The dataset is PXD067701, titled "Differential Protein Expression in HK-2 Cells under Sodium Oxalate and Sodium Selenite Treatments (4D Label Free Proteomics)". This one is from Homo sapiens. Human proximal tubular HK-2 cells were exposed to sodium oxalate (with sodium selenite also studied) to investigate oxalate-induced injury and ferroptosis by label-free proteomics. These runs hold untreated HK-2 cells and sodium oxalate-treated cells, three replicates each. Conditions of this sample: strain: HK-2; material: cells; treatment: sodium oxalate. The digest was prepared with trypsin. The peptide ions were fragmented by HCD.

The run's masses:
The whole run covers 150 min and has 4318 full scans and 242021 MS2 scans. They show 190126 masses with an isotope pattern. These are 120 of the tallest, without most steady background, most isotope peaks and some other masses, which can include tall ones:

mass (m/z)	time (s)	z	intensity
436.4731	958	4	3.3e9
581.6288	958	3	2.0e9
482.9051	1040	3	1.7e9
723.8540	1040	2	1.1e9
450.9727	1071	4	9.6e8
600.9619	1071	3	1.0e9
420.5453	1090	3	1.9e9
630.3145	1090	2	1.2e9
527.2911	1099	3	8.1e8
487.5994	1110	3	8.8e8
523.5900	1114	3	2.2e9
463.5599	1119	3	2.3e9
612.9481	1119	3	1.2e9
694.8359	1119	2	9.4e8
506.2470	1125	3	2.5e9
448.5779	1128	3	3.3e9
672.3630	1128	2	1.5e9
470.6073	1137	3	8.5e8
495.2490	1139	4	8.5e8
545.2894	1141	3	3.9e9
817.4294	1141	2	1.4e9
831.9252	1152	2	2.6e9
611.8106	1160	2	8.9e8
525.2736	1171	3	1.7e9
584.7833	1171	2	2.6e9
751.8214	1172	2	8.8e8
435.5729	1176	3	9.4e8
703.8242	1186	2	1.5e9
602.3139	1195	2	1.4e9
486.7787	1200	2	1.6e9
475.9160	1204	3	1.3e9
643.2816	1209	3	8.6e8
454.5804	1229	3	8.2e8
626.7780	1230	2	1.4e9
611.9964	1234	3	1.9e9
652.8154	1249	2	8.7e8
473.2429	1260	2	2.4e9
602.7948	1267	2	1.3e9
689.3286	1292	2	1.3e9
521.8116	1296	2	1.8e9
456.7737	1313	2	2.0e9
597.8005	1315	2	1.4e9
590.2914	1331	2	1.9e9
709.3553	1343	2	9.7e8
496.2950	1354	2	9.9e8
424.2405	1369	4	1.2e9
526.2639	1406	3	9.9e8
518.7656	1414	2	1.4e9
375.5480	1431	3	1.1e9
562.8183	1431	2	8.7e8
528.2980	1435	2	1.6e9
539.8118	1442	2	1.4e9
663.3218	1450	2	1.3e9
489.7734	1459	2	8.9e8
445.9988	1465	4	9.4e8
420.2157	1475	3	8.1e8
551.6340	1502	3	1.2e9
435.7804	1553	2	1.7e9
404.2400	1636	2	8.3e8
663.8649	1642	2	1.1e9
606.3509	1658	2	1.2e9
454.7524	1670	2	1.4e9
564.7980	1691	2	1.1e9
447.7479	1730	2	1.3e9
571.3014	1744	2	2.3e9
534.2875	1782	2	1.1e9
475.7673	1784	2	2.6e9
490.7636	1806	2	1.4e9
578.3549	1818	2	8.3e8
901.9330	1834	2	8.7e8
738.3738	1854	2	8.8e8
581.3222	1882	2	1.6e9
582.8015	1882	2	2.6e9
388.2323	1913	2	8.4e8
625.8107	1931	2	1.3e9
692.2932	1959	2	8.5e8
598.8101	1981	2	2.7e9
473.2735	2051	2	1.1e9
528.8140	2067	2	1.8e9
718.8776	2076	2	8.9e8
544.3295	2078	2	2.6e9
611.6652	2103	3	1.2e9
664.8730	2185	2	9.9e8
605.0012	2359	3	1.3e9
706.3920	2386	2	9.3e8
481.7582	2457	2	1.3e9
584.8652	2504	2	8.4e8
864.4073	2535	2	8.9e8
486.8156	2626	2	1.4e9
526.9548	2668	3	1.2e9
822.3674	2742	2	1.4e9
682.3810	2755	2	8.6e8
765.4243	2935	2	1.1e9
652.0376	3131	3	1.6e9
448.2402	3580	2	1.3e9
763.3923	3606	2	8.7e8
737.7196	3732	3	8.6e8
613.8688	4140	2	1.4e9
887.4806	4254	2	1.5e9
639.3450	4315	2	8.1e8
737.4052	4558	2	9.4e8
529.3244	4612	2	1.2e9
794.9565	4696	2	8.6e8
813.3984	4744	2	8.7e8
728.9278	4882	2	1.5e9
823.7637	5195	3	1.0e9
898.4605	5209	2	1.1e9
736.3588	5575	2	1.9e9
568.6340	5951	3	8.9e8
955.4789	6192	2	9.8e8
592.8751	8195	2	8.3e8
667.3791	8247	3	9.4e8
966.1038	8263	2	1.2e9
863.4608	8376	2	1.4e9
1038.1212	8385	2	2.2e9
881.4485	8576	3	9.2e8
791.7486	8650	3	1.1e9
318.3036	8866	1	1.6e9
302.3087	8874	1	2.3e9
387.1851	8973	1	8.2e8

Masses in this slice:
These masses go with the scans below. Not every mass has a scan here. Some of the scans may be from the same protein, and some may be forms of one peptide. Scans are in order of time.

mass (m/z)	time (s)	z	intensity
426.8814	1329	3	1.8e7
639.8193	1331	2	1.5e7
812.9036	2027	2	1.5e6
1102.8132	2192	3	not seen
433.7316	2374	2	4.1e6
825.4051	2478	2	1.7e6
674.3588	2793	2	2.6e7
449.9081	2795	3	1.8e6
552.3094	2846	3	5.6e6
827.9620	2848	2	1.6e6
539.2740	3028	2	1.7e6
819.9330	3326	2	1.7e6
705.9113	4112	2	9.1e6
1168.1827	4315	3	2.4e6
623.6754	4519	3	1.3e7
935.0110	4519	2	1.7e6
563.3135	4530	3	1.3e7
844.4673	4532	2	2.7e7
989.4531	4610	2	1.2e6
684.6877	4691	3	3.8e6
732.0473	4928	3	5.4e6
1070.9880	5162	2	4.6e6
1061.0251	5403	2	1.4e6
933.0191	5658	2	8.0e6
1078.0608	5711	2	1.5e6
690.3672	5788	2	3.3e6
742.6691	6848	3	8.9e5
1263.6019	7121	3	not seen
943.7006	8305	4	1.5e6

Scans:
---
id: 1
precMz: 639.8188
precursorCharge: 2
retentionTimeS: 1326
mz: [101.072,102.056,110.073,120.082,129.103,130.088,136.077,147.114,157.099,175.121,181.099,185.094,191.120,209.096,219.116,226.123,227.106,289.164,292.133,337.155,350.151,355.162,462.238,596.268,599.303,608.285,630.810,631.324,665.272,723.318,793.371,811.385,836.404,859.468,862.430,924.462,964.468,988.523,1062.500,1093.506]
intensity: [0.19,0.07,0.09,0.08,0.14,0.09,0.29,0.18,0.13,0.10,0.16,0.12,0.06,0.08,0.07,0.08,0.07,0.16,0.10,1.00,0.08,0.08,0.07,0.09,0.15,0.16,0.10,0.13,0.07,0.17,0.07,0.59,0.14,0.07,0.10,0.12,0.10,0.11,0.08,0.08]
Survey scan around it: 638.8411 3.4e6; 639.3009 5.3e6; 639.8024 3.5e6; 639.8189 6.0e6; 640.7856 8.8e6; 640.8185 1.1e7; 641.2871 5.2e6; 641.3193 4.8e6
Candidate: EPQLPDHWEK, probability 99%
Interpreted peaks: 101.072: imm(Q); 102.056: a1; 110.073: imm(H); 129.103: y1-H2O; 130.088: y1-NH3; 147.114: y1; 209.096: b2-H2O; 226.123: int(PQ); 227.106: b2; 337.155: b3-H2O; 350.151: int(PDH); 355.162: b3; 462.238: y3; 599.303: y4; 630.810: parent-H2O²⁺; 665.272: int(PDHWE); 793.371: y6-H2O; 811.385: y6; 924.462: y7

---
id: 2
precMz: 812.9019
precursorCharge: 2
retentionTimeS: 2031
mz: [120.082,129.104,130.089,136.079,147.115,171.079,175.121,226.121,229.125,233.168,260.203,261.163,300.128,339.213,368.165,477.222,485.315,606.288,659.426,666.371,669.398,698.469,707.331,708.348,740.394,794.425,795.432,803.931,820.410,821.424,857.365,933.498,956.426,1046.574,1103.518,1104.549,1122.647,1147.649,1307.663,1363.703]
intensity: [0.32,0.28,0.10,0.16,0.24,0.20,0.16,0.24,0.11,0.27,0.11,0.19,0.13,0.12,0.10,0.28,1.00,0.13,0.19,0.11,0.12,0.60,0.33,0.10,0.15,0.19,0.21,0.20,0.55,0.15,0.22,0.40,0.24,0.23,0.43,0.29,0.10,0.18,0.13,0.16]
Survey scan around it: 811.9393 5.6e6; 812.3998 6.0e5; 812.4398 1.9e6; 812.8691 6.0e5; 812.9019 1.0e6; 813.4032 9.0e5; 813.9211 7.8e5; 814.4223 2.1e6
Candidate: STEC[+57.0215]TLILTEGDSAK, probability 99%
Interpreted peaks: 129.104: y1-H2O; 130.089: y1-NH3; 147.115: y1; 171.079: b2-H2O; 300.128: b3-H2O; 477.222: y5; 606.288: y6; 707.331: y7; 820.410: y8; 933.498: y9; 1046.574: y10; 1147.649: y11; 1307.663: y12

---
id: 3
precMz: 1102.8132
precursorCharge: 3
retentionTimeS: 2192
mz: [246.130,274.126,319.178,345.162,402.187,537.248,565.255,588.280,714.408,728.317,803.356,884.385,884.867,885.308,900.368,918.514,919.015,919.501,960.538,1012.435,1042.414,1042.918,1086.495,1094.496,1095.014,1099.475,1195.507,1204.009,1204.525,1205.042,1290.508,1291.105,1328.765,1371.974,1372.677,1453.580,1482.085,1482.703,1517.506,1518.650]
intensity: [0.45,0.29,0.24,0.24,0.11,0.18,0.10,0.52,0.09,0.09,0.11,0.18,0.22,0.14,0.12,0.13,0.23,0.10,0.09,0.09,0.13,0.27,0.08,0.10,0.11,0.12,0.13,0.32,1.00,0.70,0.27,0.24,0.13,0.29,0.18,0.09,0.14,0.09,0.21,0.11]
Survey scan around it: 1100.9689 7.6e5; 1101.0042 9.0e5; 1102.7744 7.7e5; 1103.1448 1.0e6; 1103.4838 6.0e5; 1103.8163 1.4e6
Candidate: C[+57.0215]LAGYYGDPIIGSGDHC[+57.0215]RPC[+57.0215]PC[+57.0215]PDGPDSGR, probability 90%
Interpreted peaks: 246.130: a2; 274.126: b2; 319.178: y3; 345.162: b3; 402.187: b4; 565.255: b5; 588.280: y6; 728.317: b6; 884.385: y15²⁺; 900.368: b8; 1042.414: y19²⁺; 1042.918: y19²⁺ iso1; 1195.507: y22-NH3²⁺

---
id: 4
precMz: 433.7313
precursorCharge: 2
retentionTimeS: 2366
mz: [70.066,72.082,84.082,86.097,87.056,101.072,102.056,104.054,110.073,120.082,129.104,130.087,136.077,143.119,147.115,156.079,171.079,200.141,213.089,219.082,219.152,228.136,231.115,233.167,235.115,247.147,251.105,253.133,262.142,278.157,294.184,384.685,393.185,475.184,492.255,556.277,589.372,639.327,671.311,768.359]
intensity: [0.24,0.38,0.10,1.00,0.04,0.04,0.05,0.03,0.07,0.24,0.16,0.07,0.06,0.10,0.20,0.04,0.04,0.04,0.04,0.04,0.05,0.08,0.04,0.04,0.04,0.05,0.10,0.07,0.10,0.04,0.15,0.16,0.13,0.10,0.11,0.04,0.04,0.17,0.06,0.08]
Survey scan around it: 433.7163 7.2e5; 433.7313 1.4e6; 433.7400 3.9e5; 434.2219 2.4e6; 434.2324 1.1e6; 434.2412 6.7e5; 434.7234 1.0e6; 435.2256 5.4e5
Candidate: GGLFVMDK, probability 99%
Interpreted peaks: 72.082: imm(V); 84.082: imm(K-NH3); 86.097: imm(L/I); 87.056: a2; 104.054: imm(M); 120.082: imm(F); 129.104: y1-H2O; 130.087: y1-NH3; 147.115: y1; 200.141: a3; 219.152: int(FV-CO); 228.136: b3; 247.147: int(FV); 262.142: y2; 393.185: y3; 492.255: y4; 639.327: y5

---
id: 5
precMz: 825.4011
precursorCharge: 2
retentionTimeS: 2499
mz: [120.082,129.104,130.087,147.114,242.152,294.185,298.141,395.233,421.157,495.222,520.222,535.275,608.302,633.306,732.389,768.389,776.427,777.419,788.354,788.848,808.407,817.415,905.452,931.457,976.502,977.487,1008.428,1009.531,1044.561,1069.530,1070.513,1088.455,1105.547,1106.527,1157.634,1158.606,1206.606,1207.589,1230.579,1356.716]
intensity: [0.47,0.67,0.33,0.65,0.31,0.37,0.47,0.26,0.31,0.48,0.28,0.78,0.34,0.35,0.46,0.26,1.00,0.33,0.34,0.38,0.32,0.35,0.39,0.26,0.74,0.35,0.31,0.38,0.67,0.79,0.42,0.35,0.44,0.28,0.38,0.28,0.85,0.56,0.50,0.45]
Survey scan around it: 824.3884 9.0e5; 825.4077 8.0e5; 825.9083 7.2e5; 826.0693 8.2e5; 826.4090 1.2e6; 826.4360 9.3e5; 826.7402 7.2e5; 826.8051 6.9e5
Candidate: DSLQTEAESLDNTVK, probability 90%
Interpreted peaks: 129.104: y1-H2O; 130.087: y1-NH3; 147.114: y1; 298.141: b3-H2O; 776.427: y7; 905.452: y8; 976.502: y9; 1105.547: y10; 1206.606: y11

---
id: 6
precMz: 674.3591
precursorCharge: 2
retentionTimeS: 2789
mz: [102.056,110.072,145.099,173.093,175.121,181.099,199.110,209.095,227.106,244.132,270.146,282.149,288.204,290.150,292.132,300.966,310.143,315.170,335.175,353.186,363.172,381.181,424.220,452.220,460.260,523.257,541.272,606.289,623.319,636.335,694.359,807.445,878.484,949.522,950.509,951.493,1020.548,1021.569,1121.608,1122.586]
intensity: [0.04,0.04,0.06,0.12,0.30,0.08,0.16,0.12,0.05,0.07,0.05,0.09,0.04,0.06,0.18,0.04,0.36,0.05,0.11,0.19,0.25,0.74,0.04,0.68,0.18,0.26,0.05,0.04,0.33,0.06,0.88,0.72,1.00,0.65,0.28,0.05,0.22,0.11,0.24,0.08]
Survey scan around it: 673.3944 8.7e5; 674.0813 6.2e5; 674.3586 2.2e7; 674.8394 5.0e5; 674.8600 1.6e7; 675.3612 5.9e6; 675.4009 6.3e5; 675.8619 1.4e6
Candidate: EPTAAAIAYGLDR, probability 99%
Interpreted peaks: 102.056: a1; 145.099: int(TA-CO); 173.093: int(TA); 175.121: y1; 199.110: a2; 209.095: b2-H2O; 227.106: b2; 244.132: int(TAA); 270.146: int(PTA); 290.150: y2; 292.132: int(AYG); 310.143: b3-H2O; 315.170: int(TAAA); 381.181: b4-H2O; 452.220: b5-H2O; 460.260: y4; 523.257: b6-H2O; 541.272: b6; 606.289: y5-NH3; 623.319: y5; 636.335: b7-H2O; 694.359: y6; 807.445: y7; 878.484: y8; 949.522: y9; 1020.548: y10; 1121.608: y11

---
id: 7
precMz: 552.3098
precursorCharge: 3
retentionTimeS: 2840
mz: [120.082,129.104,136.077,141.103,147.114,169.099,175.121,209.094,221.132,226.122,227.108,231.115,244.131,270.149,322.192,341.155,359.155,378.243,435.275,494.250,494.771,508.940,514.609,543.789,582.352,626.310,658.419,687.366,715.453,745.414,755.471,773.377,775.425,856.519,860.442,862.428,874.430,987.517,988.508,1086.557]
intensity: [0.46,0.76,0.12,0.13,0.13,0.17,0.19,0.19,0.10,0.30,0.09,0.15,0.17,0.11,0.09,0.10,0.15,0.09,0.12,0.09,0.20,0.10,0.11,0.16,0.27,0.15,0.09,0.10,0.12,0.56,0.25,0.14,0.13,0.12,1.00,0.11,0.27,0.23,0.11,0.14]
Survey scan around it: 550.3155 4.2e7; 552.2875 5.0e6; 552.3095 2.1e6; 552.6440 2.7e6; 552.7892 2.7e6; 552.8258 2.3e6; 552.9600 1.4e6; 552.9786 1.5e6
Candidate: LPATSVVITFHNEAR, probability 99%
Interpreted peaks: 120.082: imm(F); 175.121: y1; 270.149: int(PAT); 494.250: y8²⁺; 514.609: y14³⁺; 543.789: y9²⁺; 626.310: y5; 687.366: y12²⁺; 773.377: y6; 874.430: y7; 987.517: y8; 1086.557: y9

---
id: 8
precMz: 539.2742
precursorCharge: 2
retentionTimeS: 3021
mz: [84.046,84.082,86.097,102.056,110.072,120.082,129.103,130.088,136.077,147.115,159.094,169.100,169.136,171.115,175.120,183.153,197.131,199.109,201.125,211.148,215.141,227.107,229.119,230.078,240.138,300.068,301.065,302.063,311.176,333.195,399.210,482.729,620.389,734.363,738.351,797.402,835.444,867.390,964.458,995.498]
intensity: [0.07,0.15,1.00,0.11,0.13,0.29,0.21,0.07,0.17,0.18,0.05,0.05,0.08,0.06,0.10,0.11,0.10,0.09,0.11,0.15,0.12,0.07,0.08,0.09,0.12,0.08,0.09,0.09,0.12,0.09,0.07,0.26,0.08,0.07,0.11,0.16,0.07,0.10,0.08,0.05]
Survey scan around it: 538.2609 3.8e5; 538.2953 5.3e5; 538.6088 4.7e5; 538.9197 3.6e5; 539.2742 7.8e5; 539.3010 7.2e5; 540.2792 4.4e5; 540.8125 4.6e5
Candidate: LPEFEEWK, probability 99%
Interpreted peaks: 84.046: imm(E-H2O); 84.082: imm(K-NH3); 86.097: imm(L/I); 102.056: imm(E); 120.082: imm(F); 129.103: y1-H2O; 130.088: y1-NH3; 147.115: y1; 159.094: imm(W); 183.153: a2; 211.148: b2; 333.195: y2; 482.729: y7²⁺; 738.351: y5; 867.390: y6; 964.458: y7

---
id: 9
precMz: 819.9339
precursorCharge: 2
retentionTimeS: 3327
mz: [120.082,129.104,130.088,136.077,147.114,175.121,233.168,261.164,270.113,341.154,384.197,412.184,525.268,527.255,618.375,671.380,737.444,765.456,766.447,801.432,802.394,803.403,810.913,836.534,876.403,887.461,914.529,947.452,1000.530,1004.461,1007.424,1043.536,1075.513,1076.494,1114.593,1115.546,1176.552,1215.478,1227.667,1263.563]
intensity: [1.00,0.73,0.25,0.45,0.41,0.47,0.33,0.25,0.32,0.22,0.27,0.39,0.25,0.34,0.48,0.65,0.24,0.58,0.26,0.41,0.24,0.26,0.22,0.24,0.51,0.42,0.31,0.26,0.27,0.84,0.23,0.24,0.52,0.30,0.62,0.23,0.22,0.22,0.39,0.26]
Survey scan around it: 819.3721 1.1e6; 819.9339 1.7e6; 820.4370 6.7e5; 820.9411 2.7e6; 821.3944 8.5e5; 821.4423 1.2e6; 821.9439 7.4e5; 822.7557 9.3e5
Candidate: GPDAAINLTDPDGALAK, probability 90%
Interpreted peaks: 129.104: y1-H2O; 130.088: y1-NH3; 147.114: y1; 270.113: b3; 341.154: b4; 412.184: b5; 525.268: b6; 671.380: y7; 810.913: parent-H2O²⁺; 887.461: y9; 1000.530: y10; 1114.593: y11; 1227.667: y12

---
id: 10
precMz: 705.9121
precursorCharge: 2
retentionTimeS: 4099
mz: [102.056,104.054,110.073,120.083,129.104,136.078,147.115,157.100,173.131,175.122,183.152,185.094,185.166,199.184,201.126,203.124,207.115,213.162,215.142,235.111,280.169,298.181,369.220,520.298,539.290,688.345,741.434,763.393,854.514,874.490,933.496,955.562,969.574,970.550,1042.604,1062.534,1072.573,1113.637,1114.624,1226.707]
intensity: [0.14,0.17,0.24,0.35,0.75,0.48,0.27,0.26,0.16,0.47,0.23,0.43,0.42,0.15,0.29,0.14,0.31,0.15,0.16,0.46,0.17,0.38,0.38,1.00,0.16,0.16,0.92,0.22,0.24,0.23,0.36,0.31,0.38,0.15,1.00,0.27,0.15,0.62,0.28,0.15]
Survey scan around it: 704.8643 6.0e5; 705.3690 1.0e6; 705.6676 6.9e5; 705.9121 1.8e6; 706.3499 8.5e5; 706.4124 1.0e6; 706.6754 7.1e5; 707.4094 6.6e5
Candidate: SPIASTLPELVQR, probability 99%
Interpreted peaks: 102.056: imm(E); 157.100: a2; 175.122: y1; 185.094: b2; 185.166: int(LV-CO); 213.162: int(LV); 215.142: int(TL); 280.169: b3-H2O; 298.181: b3; 369.220: b4; 539.290: b6-H2O; 741.434: y6; 854.514: y7; 955.562: y8; 1042.604: y9; 1113.637: y10; 1226.707: y11

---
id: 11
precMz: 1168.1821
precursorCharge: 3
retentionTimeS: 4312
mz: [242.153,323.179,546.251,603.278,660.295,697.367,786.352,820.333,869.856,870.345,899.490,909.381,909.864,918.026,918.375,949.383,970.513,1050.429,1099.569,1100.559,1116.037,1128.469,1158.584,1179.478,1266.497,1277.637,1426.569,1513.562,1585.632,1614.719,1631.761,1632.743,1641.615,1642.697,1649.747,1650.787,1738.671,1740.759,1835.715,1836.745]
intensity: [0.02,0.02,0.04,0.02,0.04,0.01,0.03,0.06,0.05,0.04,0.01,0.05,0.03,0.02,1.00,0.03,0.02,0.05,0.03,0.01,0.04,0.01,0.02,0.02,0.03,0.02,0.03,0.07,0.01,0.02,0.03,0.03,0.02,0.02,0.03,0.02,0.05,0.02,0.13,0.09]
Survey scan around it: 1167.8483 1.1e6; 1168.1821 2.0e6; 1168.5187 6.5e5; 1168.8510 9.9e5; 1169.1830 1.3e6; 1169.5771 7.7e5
Candidate: LQSLDLSAAAEM[+15.9949]TC[+57.0215]GTPPGASC[+57.0215]SETEC[+57.0215]GGPNC[+57.0215]R via the M+2 peak, probability 90%
Interpreted peaks: 242.153: b2; 546.251: y4; 603.278: y5; 660.295: y6; 820.333: y7; 869.856: y16²⁺; 899.490: b9; 909.864: y17-NH3²⁺; 918.375: y17²⁺; 949.383: y8; 970.513: b10; 1050.429: y9; 1099.569: b11; 1179.478: y10; 1266.497: y11; 1513.562: y13; 1641.615: y15; 1738.671: y16; 1835.715: y17

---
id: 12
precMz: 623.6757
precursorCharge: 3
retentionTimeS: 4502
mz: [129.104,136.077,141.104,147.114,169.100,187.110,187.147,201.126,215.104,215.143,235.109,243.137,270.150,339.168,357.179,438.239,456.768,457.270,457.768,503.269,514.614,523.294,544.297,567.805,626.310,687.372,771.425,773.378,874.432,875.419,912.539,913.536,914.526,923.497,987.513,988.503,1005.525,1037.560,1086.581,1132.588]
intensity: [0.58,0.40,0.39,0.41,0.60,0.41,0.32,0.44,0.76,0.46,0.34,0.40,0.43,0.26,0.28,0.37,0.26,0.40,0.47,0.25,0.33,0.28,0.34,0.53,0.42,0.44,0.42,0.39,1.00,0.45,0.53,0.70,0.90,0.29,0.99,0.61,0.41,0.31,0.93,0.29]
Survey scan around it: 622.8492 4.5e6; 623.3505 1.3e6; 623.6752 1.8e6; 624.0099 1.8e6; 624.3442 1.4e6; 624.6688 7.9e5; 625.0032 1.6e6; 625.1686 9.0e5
Relative to scan 7, the neutral mass is about 214.10 Da heavier. Shared peaks include scan 7's y5, y6, y7, y8, y9, y12²⁺ and y14³⁺.
Candidate: VDLPATSVVITFHNEAR, probability 90%
Interpreted peaks: 187.110: a2; 215.104: b2; 270.150: int(PAT); 357.179: int(PATS); 514.614: y14³⁺; 626.310: y5; 687.372: y12²⁺; 771.425: y14²⁺; 773.378: y6; 874.432: y7; 987.513: y8; 1086.581: y9

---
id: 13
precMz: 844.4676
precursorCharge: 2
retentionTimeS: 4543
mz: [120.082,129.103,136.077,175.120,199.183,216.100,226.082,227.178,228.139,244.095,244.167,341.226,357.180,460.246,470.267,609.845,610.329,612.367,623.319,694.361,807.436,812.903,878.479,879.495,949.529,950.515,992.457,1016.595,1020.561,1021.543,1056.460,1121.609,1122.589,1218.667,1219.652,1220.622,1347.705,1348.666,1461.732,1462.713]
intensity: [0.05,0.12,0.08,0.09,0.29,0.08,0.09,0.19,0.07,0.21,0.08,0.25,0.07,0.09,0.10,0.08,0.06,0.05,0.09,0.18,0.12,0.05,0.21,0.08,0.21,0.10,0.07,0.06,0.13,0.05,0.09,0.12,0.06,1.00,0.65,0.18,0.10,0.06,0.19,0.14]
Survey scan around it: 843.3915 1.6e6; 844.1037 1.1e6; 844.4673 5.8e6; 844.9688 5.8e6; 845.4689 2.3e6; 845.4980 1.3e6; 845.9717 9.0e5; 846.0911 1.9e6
Against scan 6, this peptide measures about 340.22 Da heavier. Recurring here: that scan's y1, y5, y6, y7, y8, y9, y10 and y11.
Candidate: IINEPTAAAIAYGLDR, probability 99%
Interpreted peaks: 136.077: imm(Y); 175.120: y1; 199.183: a2; 216.100: int(NE-CO); 227.178: b2; 228.139: int(IN); 244.095: int(NE); 341.226: b3; 357.180: int(INE); 460.246: y4; 470.267: b4; 609.845: y12²⁺; 623.319: y5; 694.361: y6; 807.436: y7; 878.479: y8; 949.529: y9; 1020.561: y10; 1121.609: y11; 1218.667: y12; 1347.705: y13; 1461.732: y14

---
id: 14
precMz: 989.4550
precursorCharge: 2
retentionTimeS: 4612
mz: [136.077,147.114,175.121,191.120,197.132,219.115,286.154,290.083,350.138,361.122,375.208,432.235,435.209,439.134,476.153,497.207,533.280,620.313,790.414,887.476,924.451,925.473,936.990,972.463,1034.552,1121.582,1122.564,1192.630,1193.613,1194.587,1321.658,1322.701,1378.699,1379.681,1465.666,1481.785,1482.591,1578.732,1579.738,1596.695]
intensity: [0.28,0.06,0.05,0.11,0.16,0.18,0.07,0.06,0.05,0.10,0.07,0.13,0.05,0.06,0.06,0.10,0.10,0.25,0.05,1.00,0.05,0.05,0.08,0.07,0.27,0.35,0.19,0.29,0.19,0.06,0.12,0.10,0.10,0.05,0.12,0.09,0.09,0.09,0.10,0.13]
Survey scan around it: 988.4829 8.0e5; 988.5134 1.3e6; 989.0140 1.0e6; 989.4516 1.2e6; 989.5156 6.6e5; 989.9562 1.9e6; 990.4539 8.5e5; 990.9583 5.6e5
Candidate: FAYDC[+57.0215]EASFPGISTGPMK, probability 99%
Interpreted peaks: 136.077: imm(Y); 147.114: y1; 191.120: a2; 219.115: b2; 290.083: int(C[+57.0215]E); 350.138: int(AYD); 361.122: int(C[+57.0215]EA); 375.208: y3; 432.235: y4; 439.134: int(YDC[+57.0215]); 497.207: b4; 533.280: y5; 620.313: y6; 790.414: y8; 887.476: y9; 1034.552: y10; 1121.582: y11; 1192.630: y12; 1321.658: y13; 1578.732: y15-H2O; 1579.738: y15-H2O iso1; 1596.695: y15

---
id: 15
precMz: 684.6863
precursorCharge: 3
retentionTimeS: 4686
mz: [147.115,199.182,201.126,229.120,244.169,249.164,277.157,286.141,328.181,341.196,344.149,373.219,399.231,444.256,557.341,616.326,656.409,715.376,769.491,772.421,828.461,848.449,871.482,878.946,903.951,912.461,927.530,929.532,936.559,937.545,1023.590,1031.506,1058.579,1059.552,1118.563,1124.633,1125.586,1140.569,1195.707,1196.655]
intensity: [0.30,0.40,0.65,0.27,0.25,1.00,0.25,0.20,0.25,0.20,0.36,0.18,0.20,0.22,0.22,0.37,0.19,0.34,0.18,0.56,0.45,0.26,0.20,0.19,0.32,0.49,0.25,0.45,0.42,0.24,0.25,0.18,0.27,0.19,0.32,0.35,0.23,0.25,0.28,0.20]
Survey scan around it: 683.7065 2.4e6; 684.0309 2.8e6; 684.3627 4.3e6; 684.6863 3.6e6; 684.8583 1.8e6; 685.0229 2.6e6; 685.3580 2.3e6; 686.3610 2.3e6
Candidate: IGIDLGTTYSC[+57.0215]VGVFQHGK, probability 99%
Interpreted peaks: 147.115: y1; 286.141: int(GID); 341.196: y3; 399.231: b4; 616.326: y5; 715.376: y6; 772.421: y7; 871.482: y8; 1031.506: y9; 1118.563: y10

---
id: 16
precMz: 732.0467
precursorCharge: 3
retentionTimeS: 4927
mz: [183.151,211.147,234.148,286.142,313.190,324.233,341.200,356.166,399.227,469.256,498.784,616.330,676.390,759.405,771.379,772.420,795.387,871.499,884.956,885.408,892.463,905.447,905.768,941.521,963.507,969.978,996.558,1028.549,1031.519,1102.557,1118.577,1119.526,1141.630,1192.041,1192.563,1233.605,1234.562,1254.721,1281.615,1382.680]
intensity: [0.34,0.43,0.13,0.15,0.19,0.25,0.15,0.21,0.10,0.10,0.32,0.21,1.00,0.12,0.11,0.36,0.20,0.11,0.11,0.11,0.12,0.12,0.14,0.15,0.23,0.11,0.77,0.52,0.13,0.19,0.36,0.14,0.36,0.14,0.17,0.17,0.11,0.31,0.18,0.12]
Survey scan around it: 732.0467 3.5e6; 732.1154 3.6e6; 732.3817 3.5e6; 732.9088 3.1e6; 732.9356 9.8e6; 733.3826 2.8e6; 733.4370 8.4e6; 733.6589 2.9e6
Compared with scan 15, this peptide measures about 142.08 Da heavier. Recurring here: that scan's y3, y5, y7 and y9.
Candidate: AAIGIDLGTTYSC[+57.0215]VGVFQHGK, probability 90%
Interpreted peaks: 313.190: b4; 341.200: y3; 469.256: y4; 616.330: y5; 772.420: y7; 969.978: y18²⁺; 1031.519: y9; 1281.615: y11; 1382.680: y12

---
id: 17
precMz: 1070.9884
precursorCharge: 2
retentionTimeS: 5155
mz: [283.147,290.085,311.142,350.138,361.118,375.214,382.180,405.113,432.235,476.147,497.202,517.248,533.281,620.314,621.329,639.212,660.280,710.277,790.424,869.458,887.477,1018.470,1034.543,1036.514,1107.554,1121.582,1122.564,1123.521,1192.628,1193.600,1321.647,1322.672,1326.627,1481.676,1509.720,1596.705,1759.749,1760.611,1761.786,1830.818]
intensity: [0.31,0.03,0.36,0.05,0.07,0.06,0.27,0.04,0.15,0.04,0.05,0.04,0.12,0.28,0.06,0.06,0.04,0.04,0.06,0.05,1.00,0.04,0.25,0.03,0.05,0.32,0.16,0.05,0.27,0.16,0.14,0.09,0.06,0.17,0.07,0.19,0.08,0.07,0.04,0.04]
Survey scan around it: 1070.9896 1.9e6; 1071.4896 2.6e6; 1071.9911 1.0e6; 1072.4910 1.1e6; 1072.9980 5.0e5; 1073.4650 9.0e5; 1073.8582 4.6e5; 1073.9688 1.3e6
Against scan 14, the neutral mass is about 163.07 Da heavier. The peaks in common include scan 14's y6, y8, y9, y10, y11, y12, y13 and y15. Moved by the same mass: scan 14's b2 to 382.180 (b3 here), b4 to 660.280 (b5 here).
Candidate: YFAYDC[+57.0215]EASFPGISTGPMK, probability 99%
Interpreted peaks: 283.147: a2; 290.085: int(C[+57.0215]E); 311.142: b2; 350.138: int(AYD); 361.118: int(C[+57.0215]EA); 375.214: y3; 382.180: b3; 405.113: int(DC[+57.0215]E); 432.235: y4; 476.147: int(DC[+57.0215]EA); 533.281: y5; 620.314: y6; 660.280: b5; 790.424: y8; 869.458: y9-H2O; 887.477: y9; 1034.543: y10; 1121.582: y11; 1192.628: y12; 1321.647: y13; 1481.676: y14; 1596.705: y15; 1830.818: y17

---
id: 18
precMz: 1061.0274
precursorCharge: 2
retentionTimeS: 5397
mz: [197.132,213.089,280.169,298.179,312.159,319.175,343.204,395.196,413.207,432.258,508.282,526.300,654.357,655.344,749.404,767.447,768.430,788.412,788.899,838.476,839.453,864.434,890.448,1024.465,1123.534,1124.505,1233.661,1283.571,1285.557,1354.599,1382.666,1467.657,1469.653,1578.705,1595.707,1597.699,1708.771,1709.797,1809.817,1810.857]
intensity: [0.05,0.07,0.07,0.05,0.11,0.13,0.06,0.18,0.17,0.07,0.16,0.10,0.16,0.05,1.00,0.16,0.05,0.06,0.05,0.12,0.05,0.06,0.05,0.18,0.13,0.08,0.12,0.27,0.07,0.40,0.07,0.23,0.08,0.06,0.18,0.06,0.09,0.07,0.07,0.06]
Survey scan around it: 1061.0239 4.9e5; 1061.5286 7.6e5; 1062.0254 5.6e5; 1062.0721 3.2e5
Candidate: DPVTLQLAC[+57.0215]VC[+57.0215]DPGYIGSR, probability 99%
Interpreted peaks: 197.132: int(PV); 213.089: b2; 280.169: int(PVT-H2O); 298.179: int(PVT); 312.159: b3; 319.175: y3; 343.204: int(TLQ); 395.196: b4-H2O; 413.207: b4; 432.258: y4; 508.282: b5-H2O; 526.300: b5; 654.357: b6; 749.404: y7; 767.447: b7; 838.476: b8; 864.434: y8; 1024.465: y9; 1123.534: y10; 1283.571: y11; 1354.599: y12; 1578.705: y14-NH3

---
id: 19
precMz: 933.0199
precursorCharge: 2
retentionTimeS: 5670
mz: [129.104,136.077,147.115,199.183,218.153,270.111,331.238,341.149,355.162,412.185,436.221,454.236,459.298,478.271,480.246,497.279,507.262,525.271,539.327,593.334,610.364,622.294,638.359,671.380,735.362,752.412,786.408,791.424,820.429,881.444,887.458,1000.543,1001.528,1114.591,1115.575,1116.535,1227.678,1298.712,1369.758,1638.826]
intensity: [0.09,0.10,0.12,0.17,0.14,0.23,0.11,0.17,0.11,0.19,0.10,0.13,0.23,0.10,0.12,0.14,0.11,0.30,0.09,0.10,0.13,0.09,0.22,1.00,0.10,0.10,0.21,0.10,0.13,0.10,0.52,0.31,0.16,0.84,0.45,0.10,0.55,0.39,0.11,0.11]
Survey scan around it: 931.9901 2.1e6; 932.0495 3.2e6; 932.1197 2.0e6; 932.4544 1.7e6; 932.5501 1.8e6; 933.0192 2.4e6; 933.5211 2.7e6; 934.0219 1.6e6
Compared with scan 9, the neutral mass is about 226.17 Da heavier. Recurring here: scan 9's y1, y7, y9, y10, y11 and y12. Moved by the same mass: scan 9's b5 to 638.359 (b7 here).
Candidate: LLGPDAAINLTDPDGALAK, probability 99%
Interpreted peaks: 129.104: y1-H2O; 147.115: y1; 199.183: a2; 218.153: y2; 270.111: int(GPD); 331.238: y3; 341.149: int(GPDA); 454.236: int(PDGAL); 459.298: y5; 478.271: b5-H2O; 525.271: int(PDGALA); 610.364: a7; 638.359: b7; 671.380: y7; 786.408: y8; 791.424: y16²⁺; 887.458: y9; 1000.543: y10; 1114.591: y11; 1227.678: y12; 1298.712: y13; 1369.758: y14

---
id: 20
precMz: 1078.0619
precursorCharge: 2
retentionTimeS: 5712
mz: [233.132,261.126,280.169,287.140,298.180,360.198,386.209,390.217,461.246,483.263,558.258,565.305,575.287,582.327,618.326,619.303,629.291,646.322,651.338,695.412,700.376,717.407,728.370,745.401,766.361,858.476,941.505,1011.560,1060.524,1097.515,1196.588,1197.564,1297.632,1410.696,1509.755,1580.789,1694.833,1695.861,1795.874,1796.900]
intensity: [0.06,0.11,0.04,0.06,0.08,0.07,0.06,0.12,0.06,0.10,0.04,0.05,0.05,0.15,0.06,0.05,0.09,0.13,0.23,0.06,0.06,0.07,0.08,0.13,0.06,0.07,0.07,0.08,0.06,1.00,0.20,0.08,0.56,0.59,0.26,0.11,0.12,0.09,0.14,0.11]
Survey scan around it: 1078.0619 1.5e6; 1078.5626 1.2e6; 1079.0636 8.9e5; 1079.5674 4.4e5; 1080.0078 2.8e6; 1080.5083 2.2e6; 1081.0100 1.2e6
Candidate: YPVTNAVITVPAYFNDSQR, probability 99%
Interpreted peaks: 233.132: a2; 261.126: b2; 280.169: int(PVT-H2O); 287.140: int(TNA); 298.180: int(PVT); 360.198: b3; 386.209: int(VTNA); 390.217: y3; 461.246: b4; 483.263: int(PVTNA); 558.258: b5-NH3; 575.287: b5; 582.327: int(PVTNAV); 618.326: a6; 629.291: b6-NH3; 646.322: b6; 728.370: b7-NH3; 745.401: b7; 766.361: y6; 858.476: b8; 941.505: b9-H2O; 1097.515: y9; 1196.588: y10; 1297.632: y11; 1410.696: y12; 1509.755: y13; 1580.789: y14; 1694.833: y15; 1795.874: y16

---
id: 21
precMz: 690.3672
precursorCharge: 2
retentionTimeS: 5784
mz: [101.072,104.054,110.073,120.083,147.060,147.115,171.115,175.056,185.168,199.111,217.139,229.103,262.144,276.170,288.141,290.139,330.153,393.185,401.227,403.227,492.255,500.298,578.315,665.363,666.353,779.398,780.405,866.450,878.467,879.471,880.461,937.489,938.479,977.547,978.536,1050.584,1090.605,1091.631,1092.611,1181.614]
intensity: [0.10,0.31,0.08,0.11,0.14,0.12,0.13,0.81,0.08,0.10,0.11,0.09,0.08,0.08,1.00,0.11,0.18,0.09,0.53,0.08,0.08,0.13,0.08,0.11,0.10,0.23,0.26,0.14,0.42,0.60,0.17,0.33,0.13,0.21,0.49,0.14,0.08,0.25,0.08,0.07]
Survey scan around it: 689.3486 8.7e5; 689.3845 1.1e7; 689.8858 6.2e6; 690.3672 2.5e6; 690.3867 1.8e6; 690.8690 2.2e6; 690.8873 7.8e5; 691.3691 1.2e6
Against scan 4, this peptide measures about 513.27 Da heavier. Shared peaks include scan 4's y1, y2, y3 and y4.
Candidate: TPMIAGGLFVMDK, probability 99%
Interpreted peaks: 104.054: imm(M); 120.083: imm(F); 147.115: y1; 171.115: a2; 199.111: b2; 262.144: y2; 330.153: b3; 393.185: y3; 492.255: y4; 866.450: y8; 937.489: y9; 1050.584: y10; 1181.614: y11

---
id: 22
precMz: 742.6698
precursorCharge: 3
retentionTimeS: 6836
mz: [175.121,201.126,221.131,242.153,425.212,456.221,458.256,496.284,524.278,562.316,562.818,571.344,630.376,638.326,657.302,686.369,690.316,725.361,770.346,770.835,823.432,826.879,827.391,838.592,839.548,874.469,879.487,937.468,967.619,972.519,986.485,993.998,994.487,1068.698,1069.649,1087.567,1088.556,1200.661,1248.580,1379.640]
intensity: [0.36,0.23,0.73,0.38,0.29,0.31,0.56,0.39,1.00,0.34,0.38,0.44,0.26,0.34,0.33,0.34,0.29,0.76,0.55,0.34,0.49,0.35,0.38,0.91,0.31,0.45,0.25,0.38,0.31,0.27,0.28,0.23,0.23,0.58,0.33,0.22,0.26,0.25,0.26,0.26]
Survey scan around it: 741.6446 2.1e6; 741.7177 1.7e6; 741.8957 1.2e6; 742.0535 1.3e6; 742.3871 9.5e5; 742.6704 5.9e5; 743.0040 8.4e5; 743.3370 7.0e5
Candidate: GLNC[+57.0215]ELC[+57.0215]MDFYHDLPWR, probability 99%
Interpreted peaks: 175.121: y1; 458.256: y3; 571.344: y4; 686.369: y5; 690.316: y10²⁺; 770.346: y11²⁺; 823.432: y6; 826.879: y12²⁺; 986.485: y7; 1248.580: y9; 1379.640: y10

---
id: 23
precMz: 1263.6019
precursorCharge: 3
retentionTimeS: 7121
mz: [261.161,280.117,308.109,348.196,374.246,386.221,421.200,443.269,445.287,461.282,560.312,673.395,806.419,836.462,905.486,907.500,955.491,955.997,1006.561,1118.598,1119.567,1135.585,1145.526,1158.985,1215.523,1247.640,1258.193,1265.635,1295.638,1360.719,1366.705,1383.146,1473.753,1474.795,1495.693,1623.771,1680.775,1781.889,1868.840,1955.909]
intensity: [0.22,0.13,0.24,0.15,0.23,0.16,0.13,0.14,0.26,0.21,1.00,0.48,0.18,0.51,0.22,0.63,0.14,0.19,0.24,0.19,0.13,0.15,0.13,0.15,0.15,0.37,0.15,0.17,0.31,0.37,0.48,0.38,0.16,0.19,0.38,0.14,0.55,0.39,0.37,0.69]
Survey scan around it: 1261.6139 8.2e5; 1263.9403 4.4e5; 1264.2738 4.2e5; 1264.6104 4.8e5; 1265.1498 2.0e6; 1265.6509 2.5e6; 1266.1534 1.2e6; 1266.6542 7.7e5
Candidate: C[+57.0215]FIC[+57.0215]NSQDPYHETLNPDSHLIENVVTTFAPNR, probability 90%
Interpreted peaks: 308.109: b2; 386.221: y3; 806.419: y7; 905.486: y8; 955.491: y17²⁺; 955.997: y17²⁺ iso1; 1118.598: y10; 1119.567: y20²⁺; 1247.640: y11; 1360.719: y12; 1495.693: y26-NH3²⁺

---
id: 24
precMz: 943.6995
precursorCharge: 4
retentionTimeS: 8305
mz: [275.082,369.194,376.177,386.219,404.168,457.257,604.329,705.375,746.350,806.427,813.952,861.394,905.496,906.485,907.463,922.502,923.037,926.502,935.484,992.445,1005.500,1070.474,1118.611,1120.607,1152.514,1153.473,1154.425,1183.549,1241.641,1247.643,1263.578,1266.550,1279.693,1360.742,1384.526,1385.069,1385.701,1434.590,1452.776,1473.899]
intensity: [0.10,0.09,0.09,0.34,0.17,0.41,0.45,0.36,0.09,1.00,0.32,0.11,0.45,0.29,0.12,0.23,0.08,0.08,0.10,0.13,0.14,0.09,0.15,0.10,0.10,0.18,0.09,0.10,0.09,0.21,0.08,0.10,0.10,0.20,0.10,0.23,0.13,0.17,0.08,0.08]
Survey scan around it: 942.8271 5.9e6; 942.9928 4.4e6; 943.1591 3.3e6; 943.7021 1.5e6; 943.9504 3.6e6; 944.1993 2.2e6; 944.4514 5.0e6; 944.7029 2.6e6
Candidate: C[+39.9949]FIC[+57.0215]NSQDPYHETLNPDSHLIENVVTTFAPNR, probability 35%
Interpreted peaks: 275.082: int(C[+57.0215]N); 369.194: y3-NH3; 376.177: a3; 386.219: y3; 404.168: b3; 457.257: y4; 604.329: y5; 705.375: y6; 806.427: y7; 905.496: y8; 1118.611: y10; 1247.643: y11; 1360.742: y12

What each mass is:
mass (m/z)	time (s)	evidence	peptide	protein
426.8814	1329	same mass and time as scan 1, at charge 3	EPQLPDHWEK	LAMB1
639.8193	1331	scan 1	EPQLPDHWEK	LAMB1
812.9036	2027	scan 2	STEC[+57.0215]TLILTEGDSAK	TOP2A
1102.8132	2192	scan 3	C[+57.0215]LAGYYGDPIIGSGDHC[+57.0215]RPC[+57.0215]PC[+57.0215]PDGPDSGR	LAMB1
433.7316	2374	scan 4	GGLFVMDK	GALNT2
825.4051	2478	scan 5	DSLQTEAESLDNTVK	LAMB1
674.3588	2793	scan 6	EPTAAAIAYGLDR	HSPA1A (or a close relative)
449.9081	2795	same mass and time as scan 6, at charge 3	EPTAAAIAYGLDR	HSPA1A (or a close relative)
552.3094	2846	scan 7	LPATSVVITFHNEAR	GALNT2
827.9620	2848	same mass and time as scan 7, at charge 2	LPATSVVITFHNEAR	GALNT2
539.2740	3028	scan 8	LPEFEEWK	TOP2A
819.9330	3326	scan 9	GPDAAINLTDPDGALAK	DCTN2
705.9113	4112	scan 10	SPIASTLPELVQR	DCTN2
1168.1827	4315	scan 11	LQSLDLSAAAEM[+15.9949]TC[+57.0215]GTPPGASC[+57.0215]SETEC[+57.0215]GGPNC[+57.0215]R via the M+2 peak	LAMB1
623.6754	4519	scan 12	VDLPATSVVITFHNEAR	GALNT2
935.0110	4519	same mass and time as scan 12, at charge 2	VDLPATSVVITFHNEAR	GALNT2
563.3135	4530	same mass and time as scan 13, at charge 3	IINEPTAAAIAYGLDR	HSPA1A (or a close relative)
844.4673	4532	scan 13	IINEPTAAAIAYGLDR	HSPA1A (or a close relative)
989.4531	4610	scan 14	FAYDC[+57.0215]EASFPGISTGPMK	LAMB1
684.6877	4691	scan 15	IGIDLGTTYSC[+57.0215]VGVFQHGK	HSPA1A (or a close relative)
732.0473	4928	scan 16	AAIGIDLGTTYSC[+57.0215]VGVFQHGK	HSPA1A
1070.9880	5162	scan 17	YFAYDC[+57.0215]EASFPGISTGPMK	LAMB1
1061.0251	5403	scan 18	DPVTLQLAC[+57.0215]VC[+57.0215]DPGYIGSR	LAMB1
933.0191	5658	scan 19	LLGPDAAINLTDPDGALAK	DCTN2
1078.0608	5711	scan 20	YPVTNAVITVPAYFNDSQR	HSPA1A
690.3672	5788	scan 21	TPMIAGGLFVMDK	GALNT2
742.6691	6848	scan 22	GLNC[+57.0215]ELC[+57.0215]MDFYHDLPWR	LAMB1
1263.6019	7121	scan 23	C[+57.0215]FIC[+57.0215]NSQDPYHETLNPDSHLIENVVTTFAPNR	LAMB1
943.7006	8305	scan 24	C[+39.9949]FIC[+57.0215]NSQDPYHETLNPDSHLIENVVTTFAPNR (only a guess)	LAMB1, if the peptide is right

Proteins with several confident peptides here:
- Scans 1, 3, 5, 11, 14, 17, 18, 22 and 23: 9 peptides of Laminin subunit beta-1 (LAMB1, P07942). These scans cover residues 76-107, 165-183, 306-322, 617-626, 898-927, 936-954, 1286-1300 and 1385-1417 of its 1786 residues. Scan 24 may belong here too.
- Scans 2 and 8: 2 peptides of DNA topoisomerase 2-alpha (TOP2A, P11388). These scans cover residues 452-466 and 592-599 of its 1531 residues.
- Scans 4, 7, 12 and 21: 4 peptides of Polypeptide N-acetylgalactosaminyltransferase 2 (GALNT2, Q10471). These scans cover residues 133-149 and 303-315 of its 571 residues.
- Scans 6, 13, 15, 16 and 20: 5 peptides of Heat shock 70 kDa protein 1A (HSPA1A, P0DMV8). These scans cover residues 5-25, 137-155 and 172-187 of its 641 residues. 3 of the peptides could also come from a close relative.
- Scans 9, 10 and 19: 3 peptides of Dynactin subunit 2 (DCTN2, Q13561). These scans cover residues 157-175 and 320-332 of its 401 residues.